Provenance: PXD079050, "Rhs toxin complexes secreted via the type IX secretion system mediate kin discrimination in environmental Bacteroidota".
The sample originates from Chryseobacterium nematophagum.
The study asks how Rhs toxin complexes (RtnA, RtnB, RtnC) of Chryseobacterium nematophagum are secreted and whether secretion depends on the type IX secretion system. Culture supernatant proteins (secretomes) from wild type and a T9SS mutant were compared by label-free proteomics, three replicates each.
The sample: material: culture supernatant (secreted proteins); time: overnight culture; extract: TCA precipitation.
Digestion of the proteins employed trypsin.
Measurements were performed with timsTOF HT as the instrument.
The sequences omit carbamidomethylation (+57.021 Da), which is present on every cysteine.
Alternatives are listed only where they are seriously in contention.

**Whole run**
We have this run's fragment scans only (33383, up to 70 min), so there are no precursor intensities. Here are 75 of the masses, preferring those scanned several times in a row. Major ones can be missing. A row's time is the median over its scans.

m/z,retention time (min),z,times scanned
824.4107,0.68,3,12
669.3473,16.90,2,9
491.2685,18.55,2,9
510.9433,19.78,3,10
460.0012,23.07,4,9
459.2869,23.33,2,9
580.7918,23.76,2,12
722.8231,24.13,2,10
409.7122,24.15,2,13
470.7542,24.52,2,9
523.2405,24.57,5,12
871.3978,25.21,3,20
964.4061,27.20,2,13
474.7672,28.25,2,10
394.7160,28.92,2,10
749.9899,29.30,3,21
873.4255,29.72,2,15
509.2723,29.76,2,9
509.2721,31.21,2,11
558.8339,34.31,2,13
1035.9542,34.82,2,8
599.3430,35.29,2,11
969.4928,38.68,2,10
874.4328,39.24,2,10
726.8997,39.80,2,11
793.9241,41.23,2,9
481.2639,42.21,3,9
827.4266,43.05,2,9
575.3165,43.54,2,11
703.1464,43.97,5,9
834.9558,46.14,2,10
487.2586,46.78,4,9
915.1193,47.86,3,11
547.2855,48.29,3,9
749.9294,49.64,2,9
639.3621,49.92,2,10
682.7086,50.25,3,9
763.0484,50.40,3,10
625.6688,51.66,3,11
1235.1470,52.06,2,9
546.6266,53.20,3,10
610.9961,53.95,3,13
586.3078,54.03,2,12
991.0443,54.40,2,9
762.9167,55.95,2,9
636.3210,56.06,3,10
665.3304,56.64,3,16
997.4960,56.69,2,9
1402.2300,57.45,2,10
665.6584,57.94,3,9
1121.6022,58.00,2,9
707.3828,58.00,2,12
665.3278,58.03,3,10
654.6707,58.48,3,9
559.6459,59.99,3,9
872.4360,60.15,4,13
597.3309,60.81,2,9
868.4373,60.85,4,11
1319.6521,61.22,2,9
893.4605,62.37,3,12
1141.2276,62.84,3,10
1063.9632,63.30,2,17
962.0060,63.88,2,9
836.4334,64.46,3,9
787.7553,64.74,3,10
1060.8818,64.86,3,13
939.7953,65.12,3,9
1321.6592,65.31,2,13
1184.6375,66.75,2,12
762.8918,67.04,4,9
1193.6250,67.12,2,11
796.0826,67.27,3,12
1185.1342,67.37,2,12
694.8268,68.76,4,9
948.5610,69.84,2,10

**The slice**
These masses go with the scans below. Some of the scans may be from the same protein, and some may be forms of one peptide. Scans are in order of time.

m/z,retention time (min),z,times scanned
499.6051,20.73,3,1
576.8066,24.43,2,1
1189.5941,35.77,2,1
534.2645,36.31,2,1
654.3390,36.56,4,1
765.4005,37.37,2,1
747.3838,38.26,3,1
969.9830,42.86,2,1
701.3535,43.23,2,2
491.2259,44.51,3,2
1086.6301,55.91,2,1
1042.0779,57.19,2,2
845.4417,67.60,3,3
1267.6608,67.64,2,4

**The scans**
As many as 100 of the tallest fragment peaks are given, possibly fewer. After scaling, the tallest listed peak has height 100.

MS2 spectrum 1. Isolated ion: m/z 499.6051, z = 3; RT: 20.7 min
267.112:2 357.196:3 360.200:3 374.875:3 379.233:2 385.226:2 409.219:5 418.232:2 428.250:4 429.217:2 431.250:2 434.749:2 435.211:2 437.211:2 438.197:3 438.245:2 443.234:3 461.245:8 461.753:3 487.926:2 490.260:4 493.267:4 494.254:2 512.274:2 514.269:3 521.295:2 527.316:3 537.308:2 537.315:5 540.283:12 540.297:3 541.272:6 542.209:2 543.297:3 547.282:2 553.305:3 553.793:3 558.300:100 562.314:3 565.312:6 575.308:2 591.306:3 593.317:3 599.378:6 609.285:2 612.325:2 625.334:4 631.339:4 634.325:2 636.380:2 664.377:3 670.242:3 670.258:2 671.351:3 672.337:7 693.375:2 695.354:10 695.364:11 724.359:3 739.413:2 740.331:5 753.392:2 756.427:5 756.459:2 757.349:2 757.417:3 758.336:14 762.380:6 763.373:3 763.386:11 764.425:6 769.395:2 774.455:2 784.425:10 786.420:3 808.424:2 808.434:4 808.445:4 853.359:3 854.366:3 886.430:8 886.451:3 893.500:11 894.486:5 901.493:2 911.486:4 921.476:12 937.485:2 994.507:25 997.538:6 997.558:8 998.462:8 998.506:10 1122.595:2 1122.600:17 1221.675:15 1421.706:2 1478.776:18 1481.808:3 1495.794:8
Sequence: QFVKGELHPTNAR (confident, 99%)
Source protein: UDP-N-acetyl-D-mannosamine dehydrogenase (D1632_06580, A0A3M7LB86)
Ion assignments: 360.200 -> y3, 461.245 -> y4, 558.300 -> y5, 695.354 -> y6, 808.445 -> y7, 937.485 -> y8, 994.507 -> y9, 1122.600 -> y10, 374.875 -> y10³⁺, 1221.675 -> y11, 443.234 -> y4-H2O, 540.283 -> y5-H2O, 541.272 -> y5-NH3, 357.196 -> b3-H2O, 543.297 -> b5-NH3, 671.351 -> b6-H2O, 672.337 -> b6-NH3, 784.425 -> b7-H2O, 428.250 -> internal-KGEL

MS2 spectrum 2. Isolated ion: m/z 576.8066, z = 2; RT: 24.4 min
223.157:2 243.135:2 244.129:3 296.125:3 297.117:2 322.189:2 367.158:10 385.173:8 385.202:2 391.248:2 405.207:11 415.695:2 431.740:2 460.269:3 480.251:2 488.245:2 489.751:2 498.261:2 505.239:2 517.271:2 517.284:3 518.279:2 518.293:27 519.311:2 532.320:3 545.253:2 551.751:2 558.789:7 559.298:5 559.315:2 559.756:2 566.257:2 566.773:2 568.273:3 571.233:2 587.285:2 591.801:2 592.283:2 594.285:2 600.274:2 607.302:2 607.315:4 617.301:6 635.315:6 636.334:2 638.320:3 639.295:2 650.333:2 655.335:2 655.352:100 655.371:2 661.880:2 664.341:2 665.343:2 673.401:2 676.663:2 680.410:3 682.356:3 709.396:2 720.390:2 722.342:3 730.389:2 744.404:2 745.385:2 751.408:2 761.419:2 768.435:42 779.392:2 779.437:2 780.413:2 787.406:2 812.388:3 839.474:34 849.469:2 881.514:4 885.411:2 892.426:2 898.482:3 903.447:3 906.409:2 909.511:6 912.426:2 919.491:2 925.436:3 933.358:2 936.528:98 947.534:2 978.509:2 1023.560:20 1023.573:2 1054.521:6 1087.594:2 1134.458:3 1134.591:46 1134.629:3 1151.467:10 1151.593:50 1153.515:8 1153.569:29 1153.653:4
Sequence: ESPAIHITER (confident, 99%)
Source protein: UDP-N-acetyl-D-mannosamine dehydrogenase (D1632_06580, A0A3M7LB86)
Ion assignments: 405.207 -> y3, 518.293 -> y4, 655.352 -> y5, 768.435 -> y6, 839.474 -> y7, 936.528 -> y8, 1023.560 -> y9, 385.173 -> b4, 498.261 -> b5, 635.315 -> b6, 489.751 -> b9²⁺, 638.320 -> y5-NH3, 751.408 -> y6-NH3, 919.491 -> y8-NH3, 296.125 -> b3-H2O, 367.158 -> b4-H2O, 480.251 -> b5-H2O, 617.301 -> b6-H2O, 730.389 -> b7-H2O, 322.189 -> internal-AIH

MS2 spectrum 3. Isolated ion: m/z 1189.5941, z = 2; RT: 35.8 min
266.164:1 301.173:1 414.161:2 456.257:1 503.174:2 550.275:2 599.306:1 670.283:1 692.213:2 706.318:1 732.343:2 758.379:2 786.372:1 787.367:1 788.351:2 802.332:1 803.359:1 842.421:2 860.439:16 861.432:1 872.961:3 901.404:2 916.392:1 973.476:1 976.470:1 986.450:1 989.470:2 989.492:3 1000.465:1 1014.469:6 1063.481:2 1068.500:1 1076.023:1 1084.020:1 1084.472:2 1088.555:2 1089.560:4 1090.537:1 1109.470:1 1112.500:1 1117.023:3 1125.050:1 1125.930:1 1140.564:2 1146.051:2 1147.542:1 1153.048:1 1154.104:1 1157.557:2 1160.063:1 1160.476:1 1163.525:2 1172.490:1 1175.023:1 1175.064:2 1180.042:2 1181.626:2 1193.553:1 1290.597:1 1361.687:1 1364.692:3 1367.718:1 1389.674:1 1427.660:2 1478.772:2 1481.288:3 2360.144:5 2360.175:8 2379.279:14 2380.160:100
Sequence: VLQDSGDADLYIVEPNVHEHK (probable, 90%)
Source protein: UDP-N-acetyl-D-mannosamine dehydrogenase (D1632_06580, A0A3M7LB86)
Ion assignments: 550.275 -> y4, 860.439 -> y7, 989.470 -> y8, 1088.555 -> y9, 1364.692 -> y11, 786.372 -> b8, 901.404 -> b9, 1014.469 -> b10, 1290.597 -> b12, 1389.674 -> b13, 842.421 -> y7-H2O, 1361.687 -> a13

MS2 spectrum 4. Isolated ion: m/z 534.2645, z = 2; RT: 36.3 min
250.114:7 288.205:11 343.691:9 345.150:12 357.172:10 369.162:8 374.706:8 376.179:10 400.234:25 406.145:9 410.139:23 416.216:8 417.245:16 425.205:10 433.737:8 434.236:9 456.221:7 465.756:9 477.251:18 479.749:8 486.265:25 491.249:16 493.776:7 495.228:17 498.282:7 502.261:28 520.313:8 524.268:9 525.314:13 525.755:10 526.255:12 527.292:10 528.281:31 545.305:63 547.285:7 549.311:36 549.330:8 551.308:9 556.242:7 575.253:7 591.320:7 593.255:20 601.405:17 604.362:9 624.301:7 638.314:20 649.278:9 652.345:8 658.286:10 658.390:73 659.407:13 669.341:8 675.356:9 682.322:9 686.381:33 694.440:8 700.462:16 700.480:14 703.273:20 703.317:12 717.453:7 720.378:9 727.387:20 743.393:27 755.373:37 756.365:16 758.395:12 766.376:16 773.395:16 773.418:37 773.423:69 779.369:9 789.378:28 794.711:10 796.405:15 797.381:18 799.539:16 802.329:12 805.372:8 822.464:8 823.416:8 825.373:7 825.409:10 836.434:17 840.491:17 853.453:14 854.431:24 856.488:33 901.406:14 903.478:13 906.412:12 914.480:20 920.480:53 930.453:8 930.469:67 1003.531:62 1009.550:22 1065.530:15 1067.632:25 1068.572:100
Sequence: M[Oxidation]FDIQEIR (confident, 99%)
Source protein: Cysteine desulfurase (D1632_02830, A0A3M7LFP8)
Ion assignments: 288.205 -> y2, 417.245 -> y3, 545.305 -> y4, 658.390 -> y5, 773.418 -> y6, 920.480 -> y7, 410.139 -> b3, 527.292 -> y4-H2O, 528.281 -> y4-NH3, 525.755 -> prec-NH3²⁺, 526.255 -> prec-NH3²⁺ M+1

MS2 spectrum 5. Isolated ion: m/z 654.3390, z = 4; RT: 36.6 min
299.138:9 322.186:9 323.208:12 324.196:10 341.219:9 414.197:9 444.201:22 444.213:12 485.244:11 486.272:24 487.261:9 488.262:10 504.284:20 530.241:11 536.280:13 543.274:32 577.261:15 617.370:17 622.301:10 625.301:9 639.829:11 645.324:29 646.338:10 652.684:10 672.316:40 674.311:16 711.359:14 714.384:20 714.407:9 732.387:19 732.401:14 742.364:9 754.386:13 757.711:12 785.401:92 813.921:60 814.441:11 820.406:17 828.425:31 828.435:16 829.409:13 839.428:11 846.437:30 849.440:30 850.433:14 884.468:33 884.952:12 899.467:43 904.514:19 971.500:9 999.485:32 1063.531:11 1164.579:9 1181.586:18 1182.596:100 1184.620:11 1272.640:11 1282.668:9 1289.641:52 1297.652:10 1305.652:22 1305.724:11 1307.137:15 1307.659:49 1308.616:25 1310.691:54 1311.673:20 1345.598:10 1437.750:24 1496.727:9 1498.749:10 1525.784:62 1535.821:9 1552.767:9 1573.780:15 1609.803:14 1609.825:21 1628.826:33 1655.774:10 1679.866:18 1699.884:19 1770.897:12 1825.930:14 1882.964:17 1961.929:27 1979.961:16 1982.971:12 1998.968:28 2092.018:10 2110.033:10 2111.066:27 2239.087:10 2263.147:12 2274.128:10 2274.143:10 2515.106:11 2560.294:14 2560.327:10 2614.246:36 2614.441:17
Sequence: QLVYLDNAATSQKPNSVLEVCHK (confident, 99%)
Source protein: Cysteine desulfurase (D1632_02830, A0A3M7LFP8)
Ion assignments: 444.201 -> y3, 543.274 -> y4, 672.316 -> y5, 785.401 -> y6, 884.468 -> y7, 971.500 -> y8, 1182.596 -> y10, 1310.691 -> y11, 1525.784 -> y13, 813.921 -> y14²⁺, 849.440 -> y15²⁺, 884.952 -> y16²⁺, 1882.964 -> y17, 999.485 -> y18²⁺, 2111.066 -> y19, 2274.128 -> y20, 341.219 -> b3, 504.284 -> b4, 617.370 -> b5, 732.387 -> b6, 846.437 -> b7, 1164.579 -> y10-H2O, 711.359 -> y12-NH3²⁺, 754.386 -> y13-H2O²⁺, 1609.803 -> y14-NH3, 1679.866 -> y15-H2O, 1979.961 -> y18-H2O, 323.208 -> b3-H2O, 324.196 -> b3-NH3, 486.272 -> b4-H2O, 487.261 -> b4-NH3, 714.384 -> b6-H2O, 828.425 -> b7-H2O, 829.409 -> b7-NH3, 899.467 -> b8-H2O, 299.138 -> internal-PNS, 414.197 -> internal-LDNA

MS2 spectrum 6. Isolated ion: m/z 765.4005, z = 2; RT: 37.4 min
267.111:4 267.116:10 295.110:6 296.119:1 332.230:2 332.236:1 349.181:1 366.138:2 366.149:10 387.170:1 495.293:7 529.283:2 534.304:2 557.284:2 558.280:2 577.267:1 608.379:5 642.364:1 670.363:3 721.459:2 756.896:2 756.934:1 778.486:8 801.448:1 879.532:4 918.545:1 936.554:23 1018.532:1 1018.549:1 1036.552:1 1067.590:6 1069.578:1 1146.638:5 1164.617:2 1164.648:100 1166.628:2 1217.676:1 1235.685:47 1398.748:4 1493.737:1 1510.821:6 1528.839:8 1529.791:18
Sequence: MYAPMGTGILYGKK (confident, 99%)
Source protein: Cysteine desulfurase (D1632_02830, A0A3M7LFP8)
Ion assignments: 332.230 -> y3, 495.293 -> y4, 608.379 -> y5, 721.459 -> y6, 778.486 -> y7, 879.532 -> y8, 936.554 -> y9, 1067.590 -> y10, 534.304 -> y10²⁺, 1164.648 -> y11, 1235.685 -> y12, 1398.748 -> y13, 295.110 -> b2, 366.149 -> b3, 918.545 -> y9-H2O, 1146.638 -> y11-H2O, 1217.676 -> y12-H2O, 267.116 -> a2, 1529.791 -> prec, 387.170 -> internal-PMGT

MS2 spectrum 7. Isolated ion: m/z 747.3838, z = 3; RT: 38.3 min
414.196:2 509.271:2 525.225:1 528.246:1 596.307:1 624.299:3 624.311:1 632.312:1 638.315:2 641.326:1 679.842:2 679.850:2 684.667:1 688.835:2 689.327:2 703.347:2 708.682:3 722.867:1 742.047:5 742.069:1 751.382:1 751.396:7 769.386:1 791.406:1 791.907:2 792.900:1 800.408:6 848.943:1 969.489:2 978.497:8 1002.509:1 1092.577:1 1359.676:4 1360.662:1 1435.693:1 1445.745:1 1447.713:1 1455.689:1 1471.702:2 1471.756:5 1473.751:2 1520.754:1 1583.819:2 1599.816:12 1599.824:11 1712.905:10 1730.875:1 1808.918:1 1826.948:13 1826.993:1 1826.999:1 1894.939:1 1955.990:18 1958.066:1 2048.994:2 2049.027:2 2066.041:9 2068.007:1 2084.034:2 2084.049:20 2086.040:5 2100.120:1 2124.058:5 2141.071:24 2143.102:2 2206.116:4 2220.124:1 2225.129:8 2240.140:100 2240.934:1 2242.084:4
Sequence: VGQENIQIHENNLLEYAQK (confident, 99%)
Source protein: Cysteine desulfurase (D1632_02830, A0A3M7LFP8)
Ion assignments: 509.271 -> y4, 638.315 -> y5, 751.396 -> y6, 1092.577 -> y9, 679.842 -> y11²⁺, 1471.756 -> y12, 1599.816 -> y13, 800.408 -> y13²⁺, 1712.905 -> y14, 1826.948 -> y15, 1955.990 -> y16, 978.497 -> y16²⁺, 2084.034 -> y17, 2141.071 -> y18, 414.196 -> b4, 528.246 -> b5, 641.326 -> b6, 769.386 -> b7, 688.835 -> b12²⁺, 1894.939 -> b16, 791.406 -> y13-H2O²⁺, 791.907 -> y13-NH3²⁺, 1808.918 -> y15-H2O, 969.489 -> y16-H2O²⁺, 2066.041 -> y17-H2O, 2124.058 -> y18-NH3, 624.299 -> b6-NH3, 751.382 -> b7-H2O, 1002.509 -> b9-NH3, 792.900 -> b14-H2O²⁺, 2240.140 -> prec

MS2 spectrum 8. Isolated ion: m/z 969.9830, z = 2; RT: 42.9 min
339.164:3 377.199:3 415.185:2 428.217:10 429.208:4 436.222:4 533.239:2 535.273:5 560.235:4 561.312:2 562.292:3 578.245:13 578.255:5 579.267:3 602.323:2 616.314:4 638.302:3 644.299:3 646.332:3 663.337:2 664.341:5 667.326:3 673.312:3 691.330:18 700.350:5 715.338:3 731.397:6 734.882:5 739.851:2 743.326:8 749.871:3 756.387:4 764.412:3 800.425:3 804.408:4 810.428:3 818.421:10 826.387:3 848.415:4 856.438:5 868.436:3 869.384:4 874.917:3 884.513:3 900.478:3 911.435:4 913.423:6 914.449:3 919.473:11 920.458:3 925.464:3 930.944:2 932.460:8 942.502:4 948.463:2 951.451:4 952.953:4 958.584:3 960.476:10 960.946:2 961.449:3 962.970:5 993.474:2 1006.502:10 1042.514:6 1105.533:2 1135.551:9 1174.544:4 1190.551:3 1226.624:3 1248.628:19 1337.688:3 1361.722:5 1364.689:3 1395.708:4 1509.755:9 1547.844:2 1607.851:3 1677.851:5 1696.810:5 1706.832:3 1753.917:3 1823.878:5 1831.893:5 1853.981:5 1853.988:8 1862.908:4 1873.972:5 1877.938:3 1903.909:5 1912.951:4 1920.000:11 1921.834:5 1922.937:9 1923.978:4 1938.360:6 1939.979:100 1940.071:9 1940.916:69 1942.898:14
Sequence: EGDLYIIESTSPVGTTEK (confident, 99%)
Source protein: UDP-N-acetyl-D-mannosamine dehydrogenase (D1632_06580, A0A3M7LB86)
Ion assignments: 377.199 -> y3, 535.273 -> y5, 731.397 -> y7, 818.421 -> y8, 919.473 -> y9, 1006.502 -> y10, 1135.551 -> y11, 1248.628 -> y12, 1361.722 -> y13, 415.185 -> b4, 578.245 -> b5, 691.330 -> b6, 804.408 -> b7, 800.425 -> y8-H2O, 616.314 -> y12-NH3²⁺, 810.428 -> y15-H2O²⁺, 868.436 -> y16-NH3²⁺, 560.235 -> b5-H2O, 673.312 -> b6-H2O, 1190.551 -> b11-H2O, 663.337 -> a6, 961.449 -> prec-NH3²⁺

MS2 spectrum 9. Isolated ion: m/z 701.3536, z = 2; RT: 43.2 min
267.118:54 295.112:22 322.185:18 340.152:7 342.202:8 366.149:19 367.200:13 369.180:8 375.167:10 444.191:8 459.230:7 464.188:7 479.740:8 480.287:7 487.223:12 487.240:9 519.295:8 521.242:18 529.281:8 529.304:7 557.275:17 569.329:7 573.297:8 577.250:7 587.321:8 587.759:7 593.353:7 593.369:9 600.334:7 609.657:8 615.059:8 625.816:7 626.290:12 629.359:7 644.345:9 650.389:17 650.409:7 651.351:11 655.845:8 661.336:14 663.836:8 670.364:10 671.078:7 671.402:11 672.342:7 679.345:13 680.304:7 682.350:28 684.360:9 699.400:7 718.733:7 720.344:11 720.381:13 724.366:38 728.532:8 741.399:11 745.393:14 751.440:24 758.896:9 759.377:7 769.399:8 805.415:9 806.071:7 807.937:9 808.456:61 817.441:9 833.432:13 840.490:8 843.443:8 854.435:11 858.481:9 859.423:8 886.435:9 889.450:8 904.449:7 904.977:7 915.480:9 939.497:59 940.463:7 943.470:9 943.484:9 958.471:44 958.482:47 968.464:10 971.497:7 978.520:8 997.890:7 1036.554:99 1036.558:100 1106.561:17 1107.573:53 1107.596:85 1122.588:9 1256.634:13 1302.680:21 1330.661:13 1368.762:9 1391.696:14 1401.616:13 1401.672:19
Against scan 6, this peptide measures about 128.09 Da lighter. Shared peaks include scan 6's b2 and b3. Moved by the same mass: scan 6's y4 to 367.200 (y3 here), y5 to 480.287 (y4 here), y6 to 593.369 (y5 here), y7 to 650.389 (y6 here), y8 to 751.440 (y7 here).
Sequence: MYAPMGTGILYGK (confident, 99%)
Source protein: Cysteine desulfurase (D1632_02830, A0A3M7LFP8)
Ion assignments: 367.200 -> y3, 480.287 -> y4, 593.369 -> y5, 650.389 -> y6, 751.440 -> y7, 808.456 -> y8, 939.497 -> y9, 1036.554 -> y10, 1107.596 -> y11, 295.112 -> b2, 366.149 -> b3, 267.118 -> a2, 444.191 -> internal-PMGTG, 557.275 -> internal-PMGTGI

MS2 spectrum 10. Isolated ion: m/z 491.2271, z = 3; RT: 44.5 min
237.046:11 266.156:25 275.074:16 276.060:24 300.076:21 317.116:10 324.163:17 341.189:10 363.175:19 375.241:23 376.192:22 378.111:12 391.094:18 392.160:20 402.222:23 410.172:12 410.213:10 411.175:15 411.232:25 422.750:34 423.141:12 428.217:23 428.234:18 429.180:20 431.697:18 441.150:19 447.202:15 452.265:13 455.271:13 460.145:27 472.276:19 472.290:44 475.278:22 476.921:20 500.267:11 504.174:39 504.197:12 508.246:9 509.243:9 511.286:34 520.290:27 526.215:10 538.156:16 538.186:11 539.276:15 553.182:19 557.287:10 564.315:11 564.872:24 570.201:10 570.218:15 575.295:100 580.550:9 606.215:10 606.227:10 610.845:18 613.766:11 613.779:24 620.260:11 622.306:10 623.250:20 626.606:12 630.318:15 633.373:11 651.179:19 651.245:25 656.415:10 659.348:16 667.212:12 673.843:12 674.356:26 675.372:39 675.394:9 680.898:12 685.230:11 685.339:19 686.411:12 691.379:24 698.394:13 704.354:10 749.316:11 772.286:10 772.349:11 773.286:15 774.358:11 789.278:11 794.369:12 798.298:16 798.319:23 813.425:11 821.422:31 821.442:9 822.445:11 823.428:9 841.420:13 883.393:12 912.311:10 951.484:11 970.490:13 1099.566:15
Sequence: LDCDFFVFSGHK (confident, 99%)
Source protein: Cysteine desulfurase (D1632_02830, A0A3M7LFP8)
Ion assignments: 341.189 -> y3, 428.217 -> y4, 575.295 -> y5, 674.356 -> y6, 821.422 -> y7, 504.174 -> b4, 651.245 -> b5, 798.319 -> b6, 324.163 -> y3-NH3, 410.213 -> y4-H2O, 557.287 -> y5-H2O, 951.484 -> y8-NH3, 613.766 -> y10-NH3²⁺, 623.250 -> a5

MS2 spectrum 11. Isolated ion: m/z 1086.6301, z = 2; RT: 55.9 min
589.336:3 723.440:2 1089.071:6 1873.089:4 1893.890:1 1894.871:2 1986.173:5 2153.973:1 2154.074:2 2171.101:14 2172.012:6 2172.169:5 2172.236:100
Sequence: ADIKPVVADTYLVVVPTPFK (possible, 60%)
Source protein: UDP-N-acetyl-D-mannosamine dehydrogenase (D1632_06580, A0A3M7LB86), if the peptide is right
Ion assignments: 589.336 -> y5, 1873.089 -> y17, 1986.173 -> y18, 723.440 -> b7, 2172.236 -> prec

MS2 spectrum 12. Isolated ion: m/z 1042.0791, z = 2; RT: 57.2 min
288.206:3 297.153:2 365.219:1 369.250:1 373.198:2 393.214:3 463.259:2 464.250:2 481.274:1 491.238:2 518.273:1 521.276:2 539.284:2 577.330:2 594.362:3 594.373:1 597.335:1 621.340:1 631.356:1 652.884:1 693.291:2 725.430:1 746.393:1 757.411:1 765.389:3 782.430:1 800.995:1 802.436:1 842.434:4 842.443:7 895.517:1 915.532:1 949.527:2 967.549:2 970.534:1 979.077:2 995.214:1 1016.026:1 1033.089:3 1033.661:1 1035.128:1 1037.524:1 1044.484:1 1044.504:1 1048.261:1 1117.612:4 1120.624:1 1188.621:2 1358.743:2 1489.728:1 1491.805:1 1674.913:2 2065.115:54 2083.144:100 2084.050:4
Sequence: QPAIALMGLAFKPNIDDLR (confident, 99%)
Source protein: UDP-N-acetyl-D-mannosamine dehydrogenase (D1632_06580, A0A3M7LB86)
Ion assignments: 288.206 -> y2, 842.434 -> y7, 970.534 -> y8, 1117.612 -> y9, 1188.621 -> y10, 1358.743 -> y12, 297.153 -> b3, 481.274 -> b5, 594.362 -> b6, 782.430 -> b8, 895.517 -> b9, 393.214 -> b4-NH3, 463.259 -> b5-H2O, 464.250 -> b5-NH3, 577.330 -> b6-NH3, 765.389 -> b8-NH3, 949.527 -> b10-NH3, 2083.144 -> prec

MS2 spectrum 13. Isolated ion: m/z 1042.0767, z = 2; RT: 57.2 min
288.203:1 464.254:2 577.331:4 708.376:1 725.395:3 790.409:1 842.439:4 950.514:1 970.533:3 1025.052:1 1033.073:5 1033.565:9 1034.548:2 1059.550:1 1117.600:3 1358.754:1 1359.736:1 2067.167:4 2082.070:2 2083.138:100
Same precursor as scan 12 and at about the same time. Shared peaks include that scan's y2, y7, y8, y9 and y12.
Sequence: QPAIALMGLAFKPNIDDLR (probable, 90%)
Source protein: UDP-N-acetyl-D-mannosamine dehydrogenase (D1632_06580, A0A3M7LB86)
Ion assignments: 288.203 -> y2, 842.439 -> y7, 970.533 -> y8, 1117.600 -> y9, 1358.754 -> y12, 464.254 -> b5-NH3, 577.331 -> b6-NH3, 708.376 -> b7-NH3, 1033.073 -> prec-H2O²⁺, 1033.565 -> prec-NH3²⁺, 2083.138 -> prec

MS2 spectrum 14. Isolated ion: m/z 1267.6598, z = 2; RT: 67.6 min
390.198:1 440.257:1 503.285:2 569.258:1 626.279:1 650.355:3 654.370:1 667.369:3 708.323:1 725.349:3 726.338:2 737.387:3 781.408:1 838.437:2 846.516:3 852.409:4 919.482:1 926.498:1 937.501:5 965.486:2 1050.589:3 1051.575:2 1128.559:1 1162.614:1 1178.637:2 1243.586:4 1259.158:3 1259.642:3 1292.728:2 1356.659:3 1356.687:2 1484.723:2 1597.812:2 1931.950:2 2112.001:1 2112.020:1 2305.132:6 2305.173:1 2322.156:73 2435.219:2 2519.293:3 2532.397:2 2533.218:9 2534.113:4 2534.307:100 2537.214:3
Sequence: VIPIDENGVLQLDYLDSFLNEK (confident, 99%)
Source protein: Cysteine desulfurase (D1632_02830, A0A3M7LFP8)
Ion assignments: 390.198 -> y3, 503.285 -> y4, 650.355 -> y5, 737.387 -> y6, 852.409 -> y7, 965.486 -> y8, 1128.559 -> y9, 1243.586 -> y10, 1356.659 -> y11, 1484.723 -> y12, 1597.812 -> y13, 2112.020 -> y18, 2322.156 -> y20, 2435.219 -> y21, 667.369 -> b6, 781.408 -> b7, 838.437 -> b8, 937.501 -> b9, 1050.589 -> b10, 1178.637 -> b11, 2305.132 -> y20-NH3, 919.482 -> b9-H2O, 1259.158 -> prec-NH3²⁺, 2534.307 -> prec, 569.258 -> internal-PIDEN, 626.279 -> internal-PIDENG

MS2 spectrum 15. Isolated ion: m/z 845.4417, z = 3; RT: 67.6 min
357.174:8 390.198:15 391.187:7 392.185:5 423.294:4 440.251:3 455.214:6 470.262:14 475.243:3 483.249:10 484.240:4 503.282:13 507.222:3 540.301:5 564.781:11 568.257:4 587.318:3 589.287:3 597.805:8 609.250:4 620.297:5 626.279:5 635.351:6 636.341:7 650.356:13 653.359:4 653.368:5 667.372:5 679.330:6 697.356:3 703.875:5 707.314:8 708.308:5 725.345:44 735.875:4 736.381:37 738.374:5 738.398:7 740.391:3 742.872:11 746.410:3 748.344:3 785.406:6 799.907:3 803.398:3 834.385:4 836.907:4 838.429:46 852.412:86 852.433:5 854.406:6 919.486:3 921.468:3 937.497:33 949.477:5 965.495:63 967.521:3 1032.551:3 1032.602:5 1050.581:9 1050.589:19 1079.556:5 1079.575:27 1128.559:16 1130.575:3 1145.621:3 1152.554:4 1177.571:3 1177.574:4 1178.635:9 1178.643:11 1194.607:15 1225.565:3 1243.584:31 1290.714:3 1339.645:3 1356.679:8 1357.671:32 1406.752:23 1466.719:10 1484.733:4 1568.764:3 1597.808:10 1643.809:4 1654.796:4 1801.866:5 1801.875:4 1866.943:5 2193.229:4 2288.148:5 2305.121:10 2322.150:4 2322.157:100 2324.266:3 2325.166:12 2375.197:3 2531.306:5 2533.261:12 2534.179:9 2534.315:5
The same neutral mass as scan 14, at another charge and at about the same time. Recurring here: scan 14's y7, y8, y9, y10, y11, y12, y13 and y20.
Sequence: VIPIDENGVLQLDYLDSFLNEK (confident, 99%)
Source protein: Cysteine desulfurase (D1632_02830, A0A3M7LFP8)
Ion assignments: 390.198 -> y3, 503.282 -> y4, 650.356 -> y5, 852.412 -> y7, 965.495 -> y8, 483.249 -> y8²⁺, 1128.559 -> y9, 564.781 -> y9²⁺, 1243.584 -> y10, 1356.679 -> y11, 1484.733 -> y12, 742.872 -> y12²⁺, 1597.808 -> y13, 2322.150 -> y20, 423.294 -> b4, 667.372 -> b6, 838.429 -> b8, 937.497 -> b9, 1050.581 -> b10, 1178.643 -> b11, 1406.752 -> b13, 1225.565 -> y10-H2O, 1339.645 -> y11-NH3, 1466.719 -> y12-H2O, 2305.121 -> y20-NH3, 919.486 -> b9-H2O, 1866.943 -> b17-H2O, 2534.315 -> prec, 357.174 -> internal-QLD, 455.214 -> internal-PIDE, 470.262 -> internal-LQLD, 626.279 -> internal-PIDENG

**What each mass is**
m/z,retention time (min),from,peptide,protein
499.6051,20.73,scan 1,QFVKGELHPTNAR,UDP-N-acetyl-D-mannosamine dehydrogenase (A0A3M7LB86)
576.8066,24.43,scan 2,ESPAIHITER,UDP-N-acetyl-D-mannosamine dehydrogenase (A0A3M7LB86)
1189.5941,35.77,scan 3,VLQDSGDADLYIVEPNVHEHK,UDP-N-acetyl-D-mannosamine dehydrogenase (A0A3M7LB86)
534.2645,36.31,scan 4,M[Oxidation]FDIQEIR,Cysteine desulfurase (A0A3M7LFP8)
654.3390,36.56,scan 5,QLVYLDNAATSQKPNSVLEVCHK,Cysteine desulfurase (A0A3M7LFP8)
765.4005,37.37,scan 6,MYAPMGTGILYGKK,Cysteine desulfurase (A0A3M7LFP8)
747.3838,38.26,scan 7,VGQENIQIHENNLLEYAQK,Cysteine desulfurase (A0A3M7LFP8)
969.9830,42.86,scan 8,EGDLYIIESTSPVGTTEK,UDP-N-acetyl-D-mannosamine dehydrogenase (A0A3M7LB86)
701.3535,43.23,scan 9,MYAPMGTGILYGK,Cysteine desulfurase (A0A3M7LFP8)
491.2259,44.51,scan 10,LDCDFFVFSGHK,Cysteine desulfurase (A0A3M7LFP8)
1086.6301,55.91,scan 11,ADIKPVVADTYLVVVPTPFK (uncertain),"UDP-N-acetyl-D-mannosamine dehydrogenase (A0A3M7LB86), if the peptide is right"
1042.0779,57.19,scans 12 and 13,QPAIALMGLAFKPNIDDLR,UDP-N-acetyl-D-mannosamine dehydrogenase (A0A3M7LB86)
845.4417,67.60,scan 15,VIPIDENGVLQLDYLDSFLNEK,Cysteine desulfurase (A0A3M7LFP8)
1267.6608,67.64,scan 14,VIPIDENGVLQLDYLDSFLNEK,Cysteine desulfurase (A0A3M7LFP8)

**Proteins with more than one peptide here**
- Scans 1, 2, 3, 8, 12 and 13: 5 peptides of UDP-N-acetyl-D-mannosamine dehydrogenase (D1632_06580, A0A3M7LB86). These scans cover residues 110-127, 185-197 and 308-357 of its 402 residues. Scan 11 may belong here too.
- Scans 4, 5, 6, 7, 9, 10, 14 and 15: 7 peptides of Cysteine desulfurase (D1632_02830, A0A3M7LFP8). These scans cover residues 1-8, 22-44, 141-162, 214-239 and 295-313 of its 406 residues.